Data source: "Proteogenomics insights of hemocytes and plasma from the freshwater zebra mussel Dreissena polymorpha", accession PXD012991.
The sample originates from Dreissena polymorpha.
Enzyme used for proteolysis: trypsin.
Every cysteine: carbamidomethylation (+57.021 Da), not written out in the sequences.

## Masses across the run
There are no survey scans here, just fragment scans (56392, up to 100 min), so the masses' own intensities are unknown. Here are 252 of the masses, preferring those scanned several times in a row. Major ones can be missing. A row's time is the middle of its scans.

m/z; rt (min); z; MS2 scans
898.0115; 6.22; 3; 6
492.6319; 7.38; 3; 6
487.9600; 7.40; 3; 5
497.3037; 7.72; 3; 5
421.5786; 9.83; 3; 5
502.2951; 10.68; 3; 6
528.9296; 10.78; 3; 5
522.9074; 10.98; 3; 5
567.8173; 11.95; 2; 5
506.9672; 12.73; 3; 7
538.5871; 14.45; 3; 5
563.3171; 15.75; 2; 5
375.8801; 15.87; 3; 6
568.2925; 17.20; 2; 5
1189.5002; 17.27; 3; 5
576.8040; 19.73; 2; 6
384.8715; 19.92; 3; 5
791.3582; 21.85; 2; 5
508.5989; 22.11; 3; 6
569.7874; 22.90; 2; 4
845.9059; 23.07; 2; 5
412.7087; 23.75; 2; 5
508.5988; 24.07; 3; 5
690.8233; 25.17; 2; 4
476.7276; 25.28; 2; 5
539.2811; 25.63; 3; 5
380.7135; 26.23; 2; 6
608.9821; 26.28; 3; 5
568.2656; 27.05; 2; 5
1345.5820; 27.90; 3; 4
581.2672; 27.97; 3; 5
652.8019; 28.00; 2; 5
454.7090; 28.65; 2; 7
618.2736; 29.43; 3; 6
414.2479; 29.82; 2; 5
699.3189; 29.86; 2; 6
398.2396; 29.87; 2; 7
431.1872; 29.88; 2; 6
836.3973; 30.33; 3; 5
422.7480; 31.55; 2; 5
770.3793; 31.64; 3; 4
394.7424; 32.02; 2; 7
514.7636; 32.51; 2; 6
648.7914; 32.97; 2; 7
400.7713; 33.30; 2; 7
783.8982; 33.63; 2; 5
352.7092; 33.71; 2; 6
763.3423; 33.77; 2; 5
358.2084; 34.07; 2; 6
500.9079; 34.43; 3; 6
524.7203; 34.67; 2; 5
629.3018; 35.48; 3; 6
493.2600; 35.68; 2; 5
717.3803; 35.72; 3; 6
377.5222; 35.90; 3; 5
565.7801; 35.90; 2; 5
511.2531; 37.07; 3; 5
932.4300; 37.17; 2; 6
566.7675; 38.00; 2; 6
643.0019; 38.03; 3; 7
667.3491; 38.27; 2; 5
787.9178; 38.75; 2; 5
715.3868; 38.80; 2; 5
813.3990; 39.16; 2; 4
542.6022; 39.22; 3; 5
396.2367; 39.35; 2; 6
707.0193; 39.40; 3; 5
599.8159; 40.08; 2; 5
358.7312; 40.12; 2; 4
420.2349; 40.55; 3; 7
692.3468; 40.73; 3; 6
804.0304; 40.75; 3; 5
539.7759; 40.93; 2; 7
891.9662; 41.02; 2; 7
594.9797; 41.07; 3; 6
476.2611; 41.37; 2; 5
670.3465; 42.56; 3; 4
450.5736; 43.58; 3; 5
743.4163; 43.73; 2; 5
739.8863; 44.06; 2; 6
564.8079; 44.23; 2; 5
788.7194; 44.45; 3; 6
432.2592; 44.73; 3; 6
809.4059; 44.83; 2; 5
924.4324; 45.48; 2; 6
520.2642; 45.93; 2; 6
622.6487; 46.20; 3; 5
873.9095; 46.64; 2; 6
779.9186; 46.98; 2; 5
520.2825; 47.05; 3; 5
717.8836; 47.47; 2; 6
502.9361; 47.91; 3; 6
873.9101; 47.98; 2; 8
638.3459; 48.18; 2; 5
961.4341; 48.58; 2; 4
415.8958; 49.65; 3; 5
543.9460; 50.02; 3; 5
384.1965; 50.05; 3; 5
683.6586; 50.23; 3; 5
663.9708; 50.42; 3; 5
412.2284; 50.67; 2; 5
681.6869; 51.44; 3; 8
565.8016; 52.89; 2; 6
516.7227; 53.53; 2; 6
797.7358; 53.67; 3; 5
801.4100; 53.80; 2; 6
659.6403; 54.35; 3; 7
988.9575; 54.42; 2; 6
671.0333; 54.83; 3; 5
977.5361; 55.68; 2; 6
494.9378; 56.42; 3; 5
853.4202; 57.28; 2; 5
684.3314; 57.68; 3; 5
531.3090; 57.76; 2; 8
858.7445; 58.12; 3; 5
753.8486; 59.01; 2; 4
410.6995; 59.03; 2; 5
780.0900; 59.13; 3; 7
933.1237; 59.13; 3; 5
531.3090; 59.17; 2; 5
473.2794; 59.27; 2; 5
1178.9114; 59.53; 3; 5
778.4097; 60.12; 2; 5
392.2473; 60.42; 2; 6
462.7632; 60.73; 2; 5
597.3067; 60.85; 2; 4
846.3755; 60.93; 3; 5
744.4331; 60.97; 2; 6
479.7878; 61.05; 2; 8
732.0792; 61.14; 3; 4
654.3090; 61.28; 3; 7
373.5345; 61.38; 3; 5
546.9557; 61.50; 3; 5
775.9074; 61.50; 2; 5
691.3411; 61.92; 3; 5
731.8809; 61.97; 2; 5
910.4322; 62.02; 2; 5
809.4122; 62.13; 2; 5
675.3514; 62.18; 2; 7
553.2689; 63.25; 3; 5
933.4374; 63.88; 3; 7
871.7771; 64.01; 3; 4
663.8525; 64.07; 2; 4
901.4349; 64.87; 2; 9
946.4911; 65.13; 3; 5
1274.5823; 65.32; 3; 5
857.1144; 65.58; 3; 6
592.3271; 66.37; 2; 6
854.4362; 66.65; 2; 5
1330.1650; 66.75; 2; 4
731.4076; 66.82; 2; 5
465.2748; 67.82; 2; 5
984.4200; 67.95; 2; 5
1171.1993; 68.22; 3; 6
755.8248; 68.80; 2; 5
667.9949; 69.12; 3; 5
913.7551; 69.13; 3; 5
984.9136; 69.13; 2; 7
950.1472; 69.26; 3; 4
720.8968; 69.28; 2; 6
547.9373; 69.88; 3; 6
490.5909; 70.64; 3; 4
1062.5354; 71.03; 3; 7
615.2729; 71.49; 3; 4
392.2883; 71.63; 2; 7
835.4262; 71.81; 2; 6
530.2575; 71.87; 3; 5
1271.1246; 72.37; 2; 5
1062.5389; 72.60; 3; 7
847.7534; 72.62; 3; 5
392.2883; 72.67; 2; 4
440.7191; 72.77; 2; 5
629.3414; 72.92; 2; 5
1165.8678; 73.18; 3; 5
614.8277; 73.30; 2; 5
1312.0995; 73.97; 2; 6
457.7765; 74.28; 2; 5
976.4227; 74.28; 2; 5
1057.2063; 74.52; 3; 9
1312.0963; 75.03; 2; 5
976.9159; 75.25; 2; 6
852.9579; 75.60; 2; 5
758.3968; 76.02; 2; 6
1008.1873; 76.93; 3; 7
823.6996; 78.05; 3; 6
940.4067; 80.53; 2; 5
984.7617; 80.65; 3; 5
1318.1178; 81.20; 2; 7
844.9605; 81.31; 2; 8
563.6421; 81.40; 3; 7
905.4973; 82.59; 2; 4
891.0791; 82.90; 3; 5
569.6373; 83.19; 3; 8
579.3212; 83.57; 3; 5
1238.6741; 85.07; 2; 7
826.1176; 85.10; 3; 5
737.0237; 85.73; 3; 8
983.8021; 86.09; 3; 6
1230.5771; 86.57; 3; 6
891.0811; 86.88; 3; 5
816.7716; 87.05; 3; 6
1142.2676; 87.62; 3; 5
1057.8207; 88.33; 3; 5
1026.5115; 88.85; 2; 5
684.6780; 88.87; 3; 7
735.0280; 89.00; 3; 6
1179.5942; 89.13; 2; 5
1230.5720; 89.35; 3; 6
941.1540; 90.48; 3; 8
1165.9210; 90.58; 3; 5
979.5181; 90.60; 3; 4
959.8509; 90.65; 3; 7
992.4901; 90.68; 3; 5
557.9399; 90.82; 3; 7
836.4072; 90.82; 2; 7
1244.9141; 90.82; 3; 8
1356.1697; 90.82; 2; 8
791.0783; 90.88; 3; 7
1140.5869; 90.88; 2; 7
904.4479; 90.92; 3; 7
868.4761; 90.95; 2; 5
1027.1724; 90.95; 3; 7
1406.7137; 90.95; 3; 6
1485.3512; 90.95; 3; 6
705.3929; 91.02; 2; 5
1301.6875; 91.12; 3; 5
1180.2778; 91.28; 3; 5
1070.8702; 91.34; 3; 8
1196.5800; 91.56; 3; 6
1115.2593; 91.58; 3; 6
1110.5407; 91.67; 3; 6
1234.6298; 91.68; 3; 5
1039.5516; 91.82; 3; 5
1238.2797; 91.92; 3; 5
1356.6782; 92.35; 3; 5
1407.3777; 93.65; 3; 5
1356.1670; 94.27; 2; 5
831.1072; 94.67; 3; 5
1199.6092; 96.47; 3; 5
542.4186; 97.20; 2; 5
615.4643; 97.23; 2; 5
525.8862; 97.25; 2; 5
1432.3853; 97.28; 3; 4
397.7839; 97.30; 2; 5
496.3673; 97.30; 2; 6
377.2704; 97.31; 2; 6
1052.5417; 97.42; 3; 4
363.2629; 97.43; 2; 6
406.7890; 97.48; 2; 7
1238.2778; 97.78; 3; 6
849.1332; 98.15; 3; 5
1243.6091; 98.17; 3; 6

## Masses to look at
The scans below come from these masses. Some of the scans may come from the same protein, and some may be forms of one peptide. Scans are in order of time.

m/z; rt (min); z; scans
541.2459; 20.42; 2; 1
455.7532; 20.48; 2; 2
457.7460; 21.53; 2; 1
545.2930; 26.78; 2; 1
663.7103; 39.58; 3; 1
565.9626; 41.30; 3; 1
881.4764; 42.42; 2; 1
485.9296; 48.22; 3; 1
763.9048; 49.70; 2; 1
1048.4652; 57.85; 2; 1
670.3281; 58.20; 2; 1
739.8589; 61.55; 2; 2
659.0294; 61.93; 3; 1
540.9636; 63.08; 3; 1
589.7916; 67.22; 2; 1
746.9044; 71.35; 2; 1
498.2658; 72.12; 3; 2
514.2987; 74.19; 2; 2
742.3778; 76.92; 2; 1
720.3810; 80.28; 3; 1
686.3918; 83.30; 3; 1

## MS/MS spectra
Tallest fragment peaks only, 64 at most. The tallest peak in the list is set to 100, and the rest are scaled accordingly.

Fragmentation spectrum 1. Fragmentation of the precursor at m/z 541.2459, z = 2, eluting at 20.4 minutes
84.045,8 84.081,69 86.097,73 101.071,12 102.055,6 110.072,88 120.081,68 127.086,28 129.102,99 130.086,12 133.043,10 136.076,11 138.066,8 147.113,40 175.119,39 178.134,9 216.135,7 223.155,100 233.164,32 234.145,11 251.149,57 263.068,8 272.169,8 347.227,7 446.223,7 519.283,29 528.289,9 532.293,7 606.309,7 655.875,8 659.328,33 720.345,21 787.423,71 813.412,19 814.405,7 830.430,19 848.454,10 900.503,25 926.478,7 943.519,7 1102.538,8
Marked peaks: -
Match: unknown

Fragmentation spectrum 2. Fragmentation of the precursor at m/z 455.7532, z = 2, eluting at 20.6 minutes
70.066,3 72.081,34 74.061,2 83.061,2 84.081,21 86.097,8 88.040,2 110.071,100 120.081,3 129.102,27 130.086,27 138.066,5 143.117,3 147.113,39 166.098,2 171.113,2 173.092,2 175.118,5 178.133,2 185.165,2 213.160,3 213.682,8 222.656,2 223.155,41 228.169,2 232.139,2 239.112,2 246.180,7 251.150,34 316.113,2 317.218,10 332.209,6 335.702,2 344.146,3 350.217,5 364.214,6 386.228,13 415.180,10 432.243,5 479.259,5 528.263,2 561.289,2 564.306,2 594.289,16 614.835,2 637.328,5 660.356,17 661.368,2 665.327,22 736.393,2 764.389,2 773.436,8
Marked peaks: y1 +K at 147.113 | y2 +V at 246.180 | y3 +A at 317.218 | y4 +D at 432.243 | y5 +E at 561.289 | y6 +V at 660.356 | y7 +L at 773.436 | b2 +HL at 251.150 | b3 +V at 350.217 | b4 +E at 479.259 | b5 +D at 594.289 | b6 +A at 665.327 | b7 +V at 764.389 | y1-H2O at 129.102 | y1-NH3 at 130.086 | y2-H2O at 228.169 | b3-H2O at 332.209 | a2 at 223.155 | a6 at 637.328 | a7 at 736.393 | int. AV-CO at 143.117 | int. AV at 171.113 | int. LV-CO at 185.165 | int. LV at 213.160 | int. EDA at 316.113 | int. VED at 344.146 | int. VEDA at 415.180 | immonium V at 72.081 | immonium K-NH3 at 84.081 | immonium L/I at 86.097 | immonium D at 88.040 | immonium H at 110.071
Match: HLVEDAVK, 99%

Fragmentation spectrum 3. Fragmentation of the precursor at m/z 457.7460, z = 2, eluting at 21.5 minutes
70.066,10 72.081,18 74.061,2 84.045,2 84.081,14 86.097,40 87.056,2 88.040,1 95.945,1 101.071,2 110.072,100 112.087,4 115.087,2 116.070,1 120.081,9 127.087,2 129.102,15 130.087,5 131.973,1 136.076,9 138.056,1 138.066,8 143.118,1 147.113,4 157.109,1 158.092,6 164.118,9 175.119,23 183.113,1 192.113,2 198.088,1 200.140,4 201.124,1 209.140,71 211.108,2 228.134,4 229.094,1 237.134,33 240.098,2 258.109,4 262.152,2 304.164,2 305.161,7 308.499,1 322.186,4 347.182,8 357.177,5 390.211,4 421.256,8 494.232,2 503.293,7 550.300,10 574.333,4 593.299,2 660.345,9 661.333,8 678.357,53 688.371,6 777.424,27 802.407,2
Marked peaks: y1 +R at 175.119 | y2 +F at 322.186 | y4 +DL at 550.300 | y5 +Q at 678.357 | y6 +V at 777.424 | b2 +HV at 237.134 | b5 +QDL at 593.299 | y1-H2O at 157.109 | y1-NH3 at 158.092 | y2-NH3 at 305.161 | y5-H2O at 660.345 | y5-NH3 at 661.333 | b3-H2O at 347.182 | a2 at 209.140 | int. VQ-CO at 200.140 | int. VQ at 228.134 | int. QDL at 357.177 | immonium V at 72.081 | immonium Q-NH3 at 84.045 | immonium L/I at 86.097 | immonium D at 88.040 | immonium Q at 101.071 | immonium H at 110.072 | immonium R-NH3 at 112.087 | immonium F at 120.081
Match: HVQDLFR, 99%

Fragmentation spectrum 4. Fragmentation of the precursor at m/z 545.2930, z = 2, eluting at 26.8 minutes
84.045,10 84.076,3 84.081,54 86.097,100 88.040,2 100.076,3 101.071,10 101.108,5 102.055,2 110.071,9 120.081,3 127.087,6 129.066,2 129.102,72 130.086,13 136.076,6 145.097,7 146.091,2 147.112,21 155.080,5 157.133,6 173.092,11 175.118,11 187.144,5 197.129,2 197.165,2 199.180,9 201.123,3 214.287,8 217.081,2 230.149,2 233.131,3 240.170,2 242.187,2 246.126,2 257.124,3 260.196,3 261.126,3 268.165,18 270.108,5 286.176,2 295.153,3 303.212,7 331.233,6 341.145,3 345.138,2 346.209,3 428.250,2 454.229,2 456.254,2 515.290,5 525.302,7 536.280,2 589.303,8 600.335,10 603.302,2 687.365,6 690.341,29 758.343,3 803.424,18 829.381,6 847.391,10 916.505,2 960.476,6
Marked peaks: -
Match: no peptide assigned

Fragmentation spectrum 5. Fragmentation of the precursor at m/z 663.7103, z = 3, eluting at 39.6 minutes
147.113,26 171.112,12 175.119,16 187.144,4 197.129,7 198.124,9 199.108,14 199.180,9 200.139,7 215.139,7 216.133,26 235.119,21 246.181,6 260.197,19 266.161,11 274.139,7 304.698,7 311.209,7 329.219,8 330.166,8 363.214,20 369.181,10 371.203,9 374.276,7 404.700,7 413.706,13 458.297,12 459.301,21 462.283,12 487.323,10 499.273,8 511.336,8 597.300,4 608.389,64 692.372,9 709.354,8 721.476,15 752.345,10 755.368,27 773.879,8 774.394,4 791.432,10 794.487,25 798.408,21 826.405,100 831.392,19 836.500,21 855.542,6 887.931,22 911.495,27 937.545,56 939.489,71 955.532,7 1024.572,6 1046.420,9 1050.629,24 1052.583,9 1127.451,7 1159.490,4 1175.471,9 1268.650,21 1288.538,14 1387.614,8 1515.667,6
Marked peaks: y1 +K at 147.113 | y2 +V at 246.181 | y3 +K at 374.276 | y4 +H at 511.336 | y5 +P at 608.389 | y5++ at 304.698 | y6 +I at 721.476 | y7 +D at 836.500 | y8 +T at 937.545 | y9 +I at 1050.629 | b3 +VRD at 371.203 | b5 +PE at 597.300 | b7 +TG at 755.368 | b8 +A at 826.405 | b8++ at 413.706 | b9 +I at 939.489 | b10 +I at 1052.583 | b12 +TD at 1268.650 | b7-H2O++ at 369.181 | b8-H2O++ at 404.700 | a8 at 798.408 | a9 at 911.495 | a10 at 1024.572 | int. IT-CO at 187.144 | int. IT-H2O at 197.129 | int. IT at 215.139 | int. PH at 235.119 | int. HK at 266.161 | int. ITD at 330.166 | int. PHK at 363.214 | int. PHKV at 462.283
Match: VRDPETGAIITDIPHKVK, 99%

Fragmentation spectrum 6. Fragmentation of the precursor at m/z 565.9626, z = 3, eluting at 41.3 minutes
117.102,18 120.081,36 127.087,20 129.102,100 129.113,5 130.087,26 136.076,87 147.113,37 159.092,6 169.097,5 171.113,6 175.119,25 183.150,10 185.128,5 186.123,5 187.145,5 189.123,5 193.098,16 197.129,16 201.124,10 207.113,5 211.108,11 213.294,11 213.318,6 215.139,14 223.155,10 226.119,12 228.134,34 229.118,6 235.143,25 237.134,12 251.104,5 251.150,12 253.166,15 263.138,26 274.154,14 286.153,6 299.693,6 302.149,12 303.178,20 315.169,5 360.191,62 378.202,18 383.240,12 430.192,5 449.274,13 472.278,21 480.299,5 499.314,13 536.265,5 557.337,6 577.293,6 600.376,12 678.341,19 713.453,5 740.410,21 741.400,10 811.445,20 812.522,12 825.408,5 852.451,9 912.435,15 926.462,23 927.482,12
Marked peaks: y1 +K at 147.113 | y3 +HV at 383.240 | y7 at 740.410 | y8 +A at 811.445 | y9 +D at 926.462 | y14++ at 678.341 | b2 +VQ at 228.134 | y1-H2O at 129.102 | y1-NH3 at 130.087 | b2-NH3 at 211.108
Match: VQLGGSDLDAGSNVHVK, 90%

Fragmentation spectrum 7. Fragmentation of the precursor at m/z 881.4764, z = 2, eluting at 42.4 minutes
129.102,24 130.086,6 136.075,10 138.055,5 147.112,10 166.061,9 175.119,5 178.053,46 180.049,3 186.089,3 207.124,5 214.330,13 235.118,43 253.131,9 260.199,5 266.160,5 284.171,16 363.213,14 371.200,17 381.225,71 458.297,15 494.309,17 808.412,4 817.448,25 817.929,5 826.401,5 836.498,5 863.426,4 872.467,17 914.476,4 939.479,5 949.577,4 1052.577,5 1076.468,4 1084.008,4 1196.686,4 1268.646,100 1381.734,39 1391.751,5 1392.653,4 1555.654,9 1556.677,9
Compared with scan 5, the neutral mass is about 227.17 Da lighter. The peaks in common include that scan's b3, b8, b9, b10, b12 and y1. Shifted by that mass: scan 5's y4 to 284.171 (y2 here), y5 to 381.225 (y3 here), y6 to 494.309 (y4 here).
Marked peaks: y1 +K at 147.112 | y2 +H at 284.171 | y3 +P at 381.225 | y4 +I at 494.309 | y13 at 1391.751 | b3 +VRD at 371.200 | b8 at 826.401 | b9 +I at 939.479 | b10 +I at 1052.577 | b12 +TD at 1268.646 | b13 +I at 1381.734 | b15++ +PH at 808.412 | y1-H2O at 129.102 | y1-NH3 at 130.086 | y2-H2O at 266.160 | y3-H2O at 363.213 | p-H2O++ at 872.467 | int. PH-CO at 207.124 | int. PH at 235.118
Match: VRDPETGAIITDIPHK, 99%

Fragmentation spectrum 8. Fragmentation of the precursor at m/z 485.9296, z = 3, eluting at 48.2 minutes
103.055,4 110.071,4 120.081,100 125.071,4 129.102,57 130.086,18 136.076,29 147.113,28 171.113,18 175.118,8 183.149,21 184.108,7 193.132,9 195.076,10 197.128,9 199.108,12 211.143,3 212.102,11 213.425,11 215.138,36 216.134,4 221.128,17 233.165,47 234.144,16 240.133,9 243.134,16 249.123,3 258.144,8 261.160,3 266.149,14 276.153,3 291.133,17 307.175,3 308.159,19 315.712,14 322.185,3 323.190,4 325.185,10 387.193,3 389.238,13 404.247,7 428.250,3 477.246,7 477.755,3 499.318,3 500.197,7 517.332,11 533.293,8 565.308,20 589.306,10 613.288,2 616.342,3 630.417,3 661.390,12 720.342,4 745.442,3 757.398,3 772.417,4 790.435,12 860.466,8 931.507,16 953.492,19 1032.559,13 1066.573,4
Marked peaks: y1 +K at 147.113 | y2 +S at 234.144 | y4 +GI at 404.247 | y5 +E at 533.293 | y6 +K at 661.390 | y7 +E at 790.435 | y8 +Y at 953.492 | y8++ at 477.246 | y9 +L at 1066.573 | b2 +FI at 261.160 | y1-H2O at 129.102 | y1-NH3 at 130.086 | y2-H2O at 216.134 | y5-H2O++ at 258.144 | y7-H2O at 772.417 | y10-H2O++ at 589.306 | a2 at 233.165 | int. GI at 171.113 | int. IE-CO at 215.138 | int. IE at 243.134 | int. KEGI at 428.250 | immonium F at 120.081 | immonium Y at 136.076
Match: FIELYEKEGISK, 99%
Likely co-fragmented peptide: NPLPTADDIKLEK (3+), giving b2 at 212.102 | y2 at 276.153 | b3 at 325.185 | y3 at 389.238 | y4 at 517.332 | y5 at 630.417 | y6 at 745.442 | y7 at 860.466 | y8 at 931.507 | y9 at 1032.559

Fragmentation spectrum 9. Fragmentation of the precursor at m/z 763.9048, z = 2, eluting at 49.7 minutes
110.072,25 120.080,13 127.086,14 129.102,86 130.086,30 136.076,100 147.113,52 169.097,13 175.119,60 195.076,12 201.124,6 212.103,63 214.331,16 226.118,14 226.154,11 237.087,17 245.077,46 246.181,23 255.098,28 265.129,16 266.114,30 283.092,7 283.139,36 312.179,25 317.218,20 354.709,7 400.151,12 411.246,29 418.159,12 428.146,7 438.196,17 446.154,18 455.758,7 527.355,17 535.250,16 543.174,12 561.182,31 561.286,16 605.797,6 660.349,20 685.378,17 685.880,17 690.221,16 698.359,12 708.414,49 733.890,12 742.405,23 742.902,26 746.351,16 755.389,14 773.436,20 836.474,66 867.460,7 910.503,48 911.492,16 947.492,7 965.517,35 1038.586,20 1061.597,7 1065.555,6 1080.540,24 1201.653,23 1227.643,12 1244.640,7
Relative to scan 2, the neutral mass is about 616.30 Da heavier. Recurring here: scan 2's y1, y2, y3, y5, y6 and y7. Moved by the same mass: scan 2's b2 to 867.460 (b7 here).
Marked peaks: y1 +K at 147.113 | y2 +V at 246.181 | y3 +A at 317.218 | y5 +ED at 561.286 | y6 +V at 660.349 | y7 +L at 773.436 | y8 +H at 910.503 | y8++ at 455.758 | y10 +YK[Carbamyl] at 1244.640 | b2 +NP at 212.103 | b3 +A at 283.139 | b7 at 867.460 | b10++ +VED at 605.797 | y1-H2O at 129.102 | y1-NH3 at 130.086 | y10-NH3 at 1227.643 | y12-NH3++ at 698.359 | b2-NH3 at 195.076 | b3-H2O at 265.129 | b3-NH3 at 266.114 | p-NH3++ at 755.389 | immonium H at 110.072 | immonium Y at 136.076
Match: NPAYK[Carbamyl]HLVEDAVK, 70%

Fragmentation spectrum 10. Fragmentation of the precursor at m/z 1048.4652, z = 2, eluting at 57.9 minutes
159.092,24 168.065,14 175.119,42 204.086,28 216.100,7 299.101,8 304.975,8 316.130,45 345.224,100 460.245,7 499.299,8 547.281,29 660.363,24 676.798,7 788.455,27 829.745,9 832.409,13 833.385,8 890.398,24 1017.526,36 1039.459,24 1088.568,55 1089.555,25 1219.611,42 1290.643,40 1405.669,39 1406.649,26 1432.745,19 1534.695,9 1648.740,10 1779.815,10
Marked peaks: y1 +R at 175.119 | y3 +GI at 345.224 | y4 +D at 460.245 | y5 +S at 547.281 | y6 +L at 660.363 | y7 +K at 788.455 | y9 +ND at 1017.526 | y10 +A at 1088.568 | y11 +M at 1219.611 | y12 +A at 1290.643 | y13 +D at 1405.669 | y14 +E at 1534.695 | y15 +N at 1648.740 | y16 +M at 1779.815 | y16++ at 890.398 | b2 +WE at 316.130 | p-NH3++ at 1039.459 | immonium W at 159.092
Match: WEMNEDAMANDKLSDGIR with an M+1 precursor, 99%

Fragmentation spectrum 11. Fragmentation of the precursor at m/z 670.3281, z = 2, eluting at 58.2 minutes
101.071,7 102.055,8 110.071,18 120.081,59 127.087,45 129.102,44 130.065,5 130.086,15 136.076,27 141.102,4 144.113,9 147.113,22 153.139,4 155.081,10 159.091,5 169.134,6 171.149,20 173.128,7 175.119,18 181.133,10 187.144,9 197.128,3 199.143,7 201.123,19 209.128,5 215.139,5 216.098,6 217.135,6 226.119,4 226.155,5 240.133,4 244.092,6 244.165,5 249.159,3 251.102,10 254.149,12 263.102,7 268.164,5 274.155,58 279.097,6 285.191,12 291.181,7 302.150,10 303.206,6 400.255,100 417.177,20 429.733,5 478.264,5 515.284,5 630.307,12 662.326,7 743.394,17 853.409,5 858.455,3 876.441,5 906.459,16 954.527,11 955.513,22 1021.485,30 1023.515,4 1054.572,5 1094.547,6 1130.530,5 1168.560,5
Marked peaks: y1 +K at 147.113 | y3 +GV at 303.206 | y4 +P at 400.255 | y5 +D at 515.284 | y6 +D at 630.307 | y7 +L at 743.394 | y8 +Y at 906.459 | y9 +D at 1021.485 | y10 +F at 1168.560 | y1-H2O at 129.102 | y1-NH3 at 130.086 | y3-H2O at 285.191 | b2-NH3 at 302.150 | b3-NH3 at 417.177 | a1 at 144.113 | a2 at 291.181 | int. PG-CO at 127.087 | int. PG at 155.081 | int. DY-CO at 251.102 | int. PGV at 254.149 | int. FD at 263.102 | int. DY at 279.097 | immonium F at 120.081 | immonium Y at 136.076
Match: K[Carbamyl]FDYLDDPGVK, 85%

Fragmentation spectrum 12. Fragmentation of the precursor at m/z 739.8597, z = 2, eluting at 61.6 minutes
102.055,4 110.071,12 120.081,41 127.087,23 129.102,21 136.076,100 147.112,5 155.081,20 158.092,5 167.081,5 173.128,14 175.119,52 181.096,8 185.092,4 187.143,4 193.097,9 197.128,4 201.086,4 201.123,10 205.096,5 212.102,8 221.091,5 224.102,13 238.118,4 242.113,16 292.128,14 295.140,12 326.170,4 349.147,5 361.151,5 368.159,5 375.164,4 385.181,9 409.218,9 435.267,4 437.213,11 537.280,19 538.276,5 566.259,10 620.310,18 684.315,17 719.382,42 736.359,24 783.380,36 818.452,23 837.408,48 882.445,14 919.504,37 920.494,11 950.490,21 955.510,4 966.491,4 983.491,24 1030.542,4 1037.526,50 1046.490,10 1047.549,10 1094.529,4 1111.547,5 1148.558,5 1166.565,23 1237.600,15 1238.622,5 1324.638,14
Marked peaks: y1 +R at 175.119 | y3 +SF at 409.218 | y5 +GA at 537.280 | y6 +M[Oxidation] at 684.315 | y7 +V at 783.380 | y8 +V at 882.445 | y9 +T at 983.491 | y10 +Q at 1111.547 | b2 +FG at 205.096 | b3 +Y at 368.159 | y1-NH3 at 158.092 | y6-CH4SO at 620.310 | y7-CH4SO at 719.382 | y8-CH4SO at 818.452 | y10-CH4SO at 1047.549 | y10-NH3 at 1094.529 | int. GYQ at 349.147 | immonium F at 120.081 | immonium Y at 136.076
Match: FGYQTVVM[Oxidation]GASFR, 99%

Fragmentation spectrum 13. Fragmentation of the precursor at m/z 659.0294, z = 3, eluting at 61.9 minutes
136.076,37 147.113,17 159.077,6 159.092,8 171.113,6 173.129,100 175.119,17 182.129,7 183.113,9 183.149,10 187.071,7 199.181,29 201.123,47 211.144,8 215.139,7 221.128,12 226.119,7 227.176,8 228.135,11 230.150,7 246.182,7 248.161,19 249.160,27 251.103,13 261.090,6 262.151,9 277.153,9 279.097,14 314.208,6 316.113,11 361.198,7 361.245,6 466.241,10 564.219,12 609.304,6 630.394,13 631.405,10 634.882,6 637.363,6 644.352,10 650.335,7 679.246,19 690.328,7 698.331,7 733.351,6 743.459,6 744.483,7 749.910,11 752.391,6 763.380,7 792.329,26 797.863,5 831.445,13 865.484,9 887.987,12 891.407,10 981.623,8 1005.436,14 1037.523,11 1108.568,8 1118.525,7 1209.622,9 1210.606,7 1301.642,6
Marked peaks: y1 +K at 147.113 | y2 +T at 248.161 | y3 +I at 361.245 | y11++ at 634.882 | y13++ +DD at 749.910 | y14++ +Y at 831.445 | y15++ +L at 887.987 | b2 +SI at 201.123 | b3 +L at 314.208 | y2-H2O at 230.150 | b2-H2O at 183.113 | a2 at 173.129 | immonium Y at 136.076
Match: SILYDDSSIHKIELITK, 99%
Likely co-fragmented peptide: LIDYMETAGDIDQSKFK (3+), giving b2 at 227.176 | y5 at 637.363 | y6 at 752.391 | y7 at 865.484 | y9 at 1037.523 | y10 at 1108.568

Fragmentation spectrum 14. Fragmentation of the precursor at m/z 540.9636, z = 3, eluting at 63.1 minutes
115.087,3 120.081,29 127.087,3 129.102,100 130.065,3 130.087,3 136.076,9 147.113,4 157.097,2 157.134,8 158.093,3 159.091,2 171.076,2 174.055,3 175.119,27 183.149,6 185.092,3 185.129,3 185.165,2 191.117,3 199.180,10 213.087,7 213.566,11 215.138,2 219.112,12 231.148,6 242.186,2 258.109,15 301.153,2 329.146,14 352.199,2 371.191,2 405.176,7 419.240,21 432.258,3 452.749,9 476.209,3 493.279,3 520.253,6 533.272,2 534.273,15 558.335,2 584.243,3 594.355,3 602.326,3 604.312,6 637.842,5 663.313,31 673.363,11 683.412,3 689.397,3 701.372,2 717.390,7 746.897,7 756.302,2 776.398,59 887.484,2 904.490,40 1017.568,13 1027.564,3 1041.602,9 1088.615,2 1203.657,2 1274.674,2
Marked peaks: y1 +R at 175.119 | y3 +ML at 419.240 | y4 +D at 534.273 | y5 +E at 663.313 | y6 +L at 776.398 | y7 +K at 904.490 | y7++ at 452.749 | y8 +I at 1017.568 | y9 +A at 1088.615 | y10 +D at 1203.657 | y10++ at 602.326 | y11 +A at 1274.674 | y11++ at 637.842 | y12++ +A at 673.363 | y13++ +F at 746.897 | b5 at 533.272 | b6 +A at 604.312 | b7 +I at 717.390 | y1-NH3 at 158.093 | a7 at 689.397 | int. AI-CO at 157.134 | int. AI at 185.129 | int. FA-CO at 191.117 | int. FA at 219.112 | int. IK at 242.186 | int. AAD at 258.109 | int. AADA at 329.146 | int. ADAI at 371.191 | int. FAAD at 405.176 | immonium F at 120.081
Match: KFAADAIKLEDMLR, 99%

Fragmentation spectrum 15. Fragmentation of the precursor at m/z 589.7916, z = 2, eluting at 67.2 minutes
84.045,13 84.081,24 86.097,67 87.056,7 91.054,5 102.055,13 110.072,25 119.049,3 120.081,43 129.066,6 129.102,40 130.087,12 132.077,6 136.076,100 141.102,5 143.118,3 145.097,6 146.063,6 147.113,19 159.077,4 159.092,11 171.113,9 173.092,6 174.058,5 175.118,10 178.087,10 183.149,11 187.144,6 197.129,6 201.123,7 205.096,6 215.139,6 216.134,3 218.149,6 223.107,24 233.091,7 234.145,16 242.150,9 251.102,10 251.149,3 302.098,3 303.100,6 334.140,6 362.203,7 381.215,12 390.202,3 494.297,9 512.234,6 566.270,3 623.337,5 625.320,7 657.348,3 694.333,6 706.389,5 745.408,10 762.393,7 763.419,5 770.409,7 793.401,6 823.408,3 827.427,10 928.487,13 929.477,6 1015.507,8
Marked peaks: y1 +K at 147.113 | y2 +S at 234.145 | y3 +F at 381.215 | y4 +L at 494.297 | y5 +E at 623.337 | y6 +F at 770.409 | y7 +G at 827.427 | y8 +T at 928.487 | y9 +S at 1015.507 | b2 +YS at 251.102 | y1-H2O at 129.102 | y1-NH3 at 130.087 | y2-H2O at 216.134 | b2-H2O at 233.091 | b3-H2O at 334.140 | a2 at 223.107 | int. TG at 159.077 | int. GF at 205.096 | int. FEL at 390.202 | immonium E-H2O at 84.045 | immonium K-NH3 at 84.081 | immonium L/I at 86.097 | immonium E at 102.055 | immonium F at 120.081 | immonium Y at 136.076
Match: YSTGFELFSK, 99%

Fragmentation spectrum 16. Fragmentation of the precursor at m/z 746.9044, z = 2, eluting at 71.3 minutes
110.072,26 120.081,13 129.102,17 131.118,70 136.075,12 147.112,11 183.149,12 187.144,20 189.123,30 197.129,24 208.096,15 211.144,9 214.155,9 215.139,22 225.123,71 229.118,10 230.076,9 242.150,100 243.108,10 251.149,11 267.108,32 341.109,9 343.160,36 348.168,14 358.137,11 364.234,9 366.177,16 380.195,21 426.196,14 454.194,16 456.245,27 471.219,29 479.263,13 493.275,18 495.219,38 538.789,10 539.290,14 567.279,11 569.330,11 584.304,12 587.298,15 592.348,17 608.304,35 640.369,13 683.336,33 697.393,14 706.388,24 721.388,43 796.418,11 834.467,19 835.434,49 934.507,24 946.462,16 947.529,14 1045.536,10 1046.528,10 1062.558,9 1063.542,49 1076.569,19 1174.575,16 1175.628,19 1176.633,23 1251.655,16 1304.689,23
Marked peaks: -
Match: none found

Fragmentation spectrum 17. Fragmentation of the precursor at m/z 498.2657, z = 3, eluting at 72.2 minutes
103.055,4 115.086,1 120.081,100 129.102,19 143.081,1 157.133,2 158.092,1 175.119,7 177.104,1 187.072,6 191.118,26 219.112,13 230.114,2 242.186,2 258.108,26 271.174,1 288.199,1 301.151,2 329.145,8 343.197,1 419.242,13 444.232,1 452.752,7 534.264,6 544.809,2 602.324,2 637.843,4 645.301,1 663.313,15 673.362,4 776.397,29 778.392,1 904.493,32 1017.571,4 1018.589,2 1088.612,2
Against scan 14, the neutral mass is about 128.09 Da lighter. Shared peaks include that scan's y6, y7, y7++, y8, y9, y10++, y11++ and y12++.
Marked peaks: y1 +R at 175.119 | y3 +ML at 419.242 | y5 +ED at 663.313 | y6 +L at 776.397 | y7 +K at 904.493 | y7++ at 452.752 | y8 +I at 1017.571 | y9 +A at 1088.612 | y9++ at 544.809 | y10++ +D at 602.324 | y11++ +A at 637.843 | y12++ +A at 673.362 | b2 +FA at 219.112 | y1-NH3 at 158.092 | y2-NH3 at 271.174 | y5-H2O at 645.301 | y7-NH3++ at 444.232 | a2 at 191.118 | int. AA-CO at 115.086 | int. AA at 143.081 | int. AD at 187.072 | int. IK at 242.186 | int. AAD at 258.108 | int. AADA at 329.145 | immonium F at 120.081
Match: FAADAIKLEDMLR, 99%

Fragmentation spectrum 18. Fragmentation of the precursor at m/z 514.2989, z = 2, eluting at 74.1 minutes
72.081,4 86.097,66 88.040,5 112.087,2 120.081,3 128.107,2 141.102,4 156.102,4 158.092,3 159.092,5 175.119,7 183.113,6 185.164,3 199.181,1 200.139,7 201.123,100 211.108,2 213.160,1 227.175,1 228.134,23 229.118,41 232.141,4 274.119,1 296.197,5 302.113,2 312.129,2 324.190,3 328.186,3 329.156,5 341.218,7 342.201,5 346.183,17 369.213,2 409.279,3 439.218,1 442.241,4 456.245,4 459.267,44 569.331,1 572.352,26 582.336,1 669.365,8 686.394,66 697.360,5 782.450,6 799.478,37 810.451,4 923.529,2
Marked peaks: y1 +R at 175.119 | y2 +G at 232.141 | y3 +N at 346.183 | y4 +L at 459.267 | y5 +I at 572.352 | y6 +N at 686.394 | y7 +I at 799.478 | b2 +DI at 229.118 | b3 +I at 342.201 | b4 +N at 456.245 | b5 +I at 569.331 | y1-NH3 at 158.092 | y3-NH3 at 329.156 | y4-NH3 at 442.241 | y6-NH3 at 669.365 | y7-NH3 at 782.450 | b2-H2O at 211.108 | b3-H2O at 324.190 | b4-NH3 at 439.218 | a1 at 88.040 | a2 at 201.123 | int. II-CO at 199.181 | int. IN-CO at 200.139 | int. II at 227.175 | int. IN at 228.134 | int. IIN at 341.218 | immonium L/I at 86.097 | immonium R-NH3 at 112.087
Match: DIINILNGR, 99%

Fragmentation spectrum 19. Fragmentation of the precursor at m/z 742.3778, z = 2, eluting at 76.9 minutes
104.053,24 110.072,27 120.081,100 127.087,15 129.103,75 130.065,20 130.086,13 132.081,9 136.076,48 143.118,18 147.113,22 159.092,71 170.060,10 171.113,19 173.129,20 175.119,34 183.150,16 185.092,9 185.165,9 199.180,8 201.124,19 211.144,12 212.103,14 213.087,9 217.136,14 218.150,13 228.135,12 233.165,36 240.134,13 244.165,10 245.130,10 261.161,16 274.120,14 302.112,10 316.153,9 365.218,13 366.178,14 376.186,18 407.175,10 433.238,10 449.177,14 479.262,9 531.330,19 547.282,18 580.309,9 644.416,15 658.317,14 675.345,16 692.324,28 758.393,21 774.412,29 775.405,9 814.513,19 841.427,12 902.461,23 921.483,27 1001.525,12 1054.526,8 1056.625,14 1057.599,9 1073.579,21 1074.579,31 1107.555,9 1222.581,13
Marked peaks: y1 +K at 147.113 | y4 +TGQ at 433.238 | y5 +N at 547.282 | y6 +Q at 675.345 | y7 +V at 774.412 | y8 +F at 921.483 | y9 +W at 1107.555 | y10 +D at 1222.581 | b2 +IF at 261.161 | b3 +D at 376.186 | y1-H2O at 129.103 | y1-NH3 at 130.086 | y6-NH3 at 658.317 | a2 at 233.165 | immonium F at 120.081 | immonium W at 159.092
Match: IFDWFVQNTGQK with an M+1 precursor, 99%

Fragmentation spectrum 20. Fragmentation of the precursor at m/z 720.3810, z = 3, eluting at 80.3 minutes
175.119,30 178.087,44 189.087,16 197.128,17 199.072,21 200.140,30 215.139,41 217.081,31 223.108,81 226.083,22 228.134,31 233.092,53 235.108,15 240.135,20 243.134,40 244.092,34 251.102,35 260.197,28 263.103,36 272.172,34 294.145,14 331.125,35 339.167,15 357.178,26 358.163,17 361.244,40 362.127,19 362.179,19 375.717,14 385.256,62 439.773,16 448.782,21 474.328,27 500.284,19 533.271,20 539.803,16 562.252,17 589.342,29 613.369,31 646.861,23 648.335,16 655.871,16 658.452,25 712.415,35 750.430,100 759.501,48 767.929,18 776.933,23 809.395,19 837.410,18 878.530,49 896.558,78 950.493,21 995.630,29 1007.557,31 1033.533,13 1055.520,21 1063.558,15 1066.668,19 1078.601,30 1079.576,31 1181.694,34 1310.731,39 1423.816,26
Marked peaks: y2 +LK at 260.197 | y3 +T at 361.244 | y4 +L at 474.328 | y6 +AI at 658.452 | y7 +T at 759.501 | y8 +H at 896.558 | y8++ at 448.782 | y9 +V at 995.630 | y10 +A at 1066.668 | y11 +D at 1181.694 | y12 +E at 1310.731 | y12++ at 655.871 | y13 +L at 1423.816 | y13++ at 712.415 | y14++ +E at 776.933 | b2 +YS at 251.102 | y8-H2O++ at 439.773 | y12-H2O++ at 646.861 | y14-H2O++ at 767.929 | b2-H2O at 233.092 | a2 at 223.108 | int. SE-CO at 189.087 | int. LT-H2O at 197.128 | int. SE-H2O at 199.072 | int. NL-CO at 200.140 | int. LT at 215.139 | int. SE at 217.081 | int. EN-H2O at 226.083 | int. NL at 228.134 | int. LE at 243.134 | int. EN at 244.092 | int. SEN at 331.125 | int. ENL-H2O at 339.167 | int. ENL at 357.178 | int. LED at 358.163
Match: YSENLELEDAVHTAILTLK, 99%

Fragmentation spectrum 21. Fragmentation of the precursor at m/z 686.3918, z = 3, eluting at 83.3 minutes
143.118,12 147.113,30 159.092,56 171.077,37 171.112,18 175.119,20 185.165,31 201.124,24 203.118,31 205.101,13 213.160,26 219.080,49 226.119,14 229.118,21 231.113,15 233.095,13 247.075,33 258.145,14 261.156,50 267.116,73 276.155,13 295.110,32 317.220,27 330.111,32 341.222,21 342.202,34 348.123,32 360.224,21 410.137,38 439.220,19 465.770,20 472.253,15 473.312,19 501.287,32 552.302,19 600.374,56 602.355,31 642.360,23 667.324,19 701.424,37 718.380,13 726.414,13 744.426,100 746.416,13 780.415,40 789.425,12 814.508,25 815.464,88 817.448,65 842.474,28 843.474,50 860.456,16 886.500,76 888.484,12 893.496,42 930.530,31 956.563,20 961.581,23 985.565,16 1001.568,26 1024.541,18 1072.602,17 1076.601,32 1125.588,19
Marked peaks: y1 +K at 147.113 | y3 +GI at 317.220 | y6 +PSV at 600.374 | y8 +GS at 744.426 | y9 +A at 815.464 | y10 +A at 886.500 | y11 +V at 985.565 | b2 +LV at 213.160 | b3 +Q at 341.222 | b6 +IEY at 746.416 | b7 +A at 817.448 | b8 +L at 930.530 | b9 +A at 1001.568 | b10 +A at 1072.602 | y8-H2O at 726.414 | a2 at 185.165
Match: LVQIEYALAAVAAGSPSVGIK, 99%

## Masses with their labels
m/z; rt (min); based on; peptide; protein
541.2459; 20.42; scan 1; unassigned; -
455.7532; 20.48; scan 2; HLVEDAVK; Transaldolase (A0A9D4HP54)
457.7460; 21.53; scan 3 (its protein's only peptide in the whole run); HVQDLFR; Uncharacterized protein (A0A9D4HCF5) (rests on one peptide)
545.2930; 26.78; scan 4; unassigned; -
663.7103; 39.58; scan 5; VRDPETGAIITDIPHKVK; Uncharacterized protein (A0A9D4ME16)
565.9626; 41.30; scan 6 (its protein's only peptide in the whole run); VQLGGSDLDAGSNVHVK; Plexin A (A0A9D4K0Y7) (rests on one peptide)
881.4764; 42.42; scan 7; VRDPETGAIITDIPHK; Uncharacterized protein (A0A9D4ME16)
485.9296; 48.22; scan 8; FIELYEKEGISK; Transaldolase (A0A9D4HP54)
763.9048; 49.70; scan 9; NPAYK[Carbamyl]HLVEDAVK (uncertain); Transaldolase (A0A9D4HP54), if the peptide is right
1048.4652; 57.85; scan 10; WEMNEDAMANDKLSDGIR with an M+1 precursor; Transaldolase (A0A9D4HP54)
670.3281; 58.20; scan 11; K[Carbamyl]FDYLDDPGVK; Transaldolase (A0A9D4HP54)
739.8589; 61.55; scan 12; FGYQTVVM[Oxidation]GASFR; Transaldolase (A0A9D4HP54)
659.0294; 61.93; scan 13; SILYDDSSIHKIELITK; Proteasome subunit alpha type (A0A9D3YL62)
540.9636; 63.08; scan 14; KFAADAIKLEDMLR; Transaldolase (A0A9D4HP54)
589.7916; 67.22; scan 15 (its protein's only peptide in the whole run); YSTGFELFSK; Glutathione peroxidase (A0A9D4CBN2) (rests on one peptide)
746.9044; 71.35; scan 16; unassigned; -
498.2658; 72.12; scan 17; FAADAIKLEDMLR; Transaldolase (A0A9D4HP54)
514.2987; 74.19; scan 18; DIINILNGR; Uncharacterized protein (A0A9D4ME16)
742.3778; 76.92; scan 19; IFDWFVQNTGQK with an M+1 precursor; Transaldolase (A0A9D4HP54)
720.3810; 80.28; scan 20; YSENLELEDAVHTAILTLK; Proteasome subunit alpha type (A0A9D3YL62)
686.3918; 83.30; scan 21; LVQIEYALAAVAAGSPSVGIK; Proteasome subunit alpha type (A0A9D3YL62)

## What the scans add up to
- Scans 2, 8, 10, 11, 12, 14, 17 and 19: 8 peptides of Transaldolase (DPMN_053772, A0A9D4HP54). These scans cover residues 59-66, 124-135, 192-214, 226-238 and 295-326 of its 329 residues. Scan 9 may belong here too.
- Scans 5, 7 and 18: 3 peptides of Uncharacterized protein (DPMN_037781, A0A9D4ME16). These scans cover residues 81-98 and 105-113 of its 133 residues.
- Scans 13, 20 and 21: 3 peptides of Proteasome subunit alpha type (DPMN_075789, A0A9D3YL62). These scans cover residues 18-38, 53-69 and 179-197 of its 235 residues.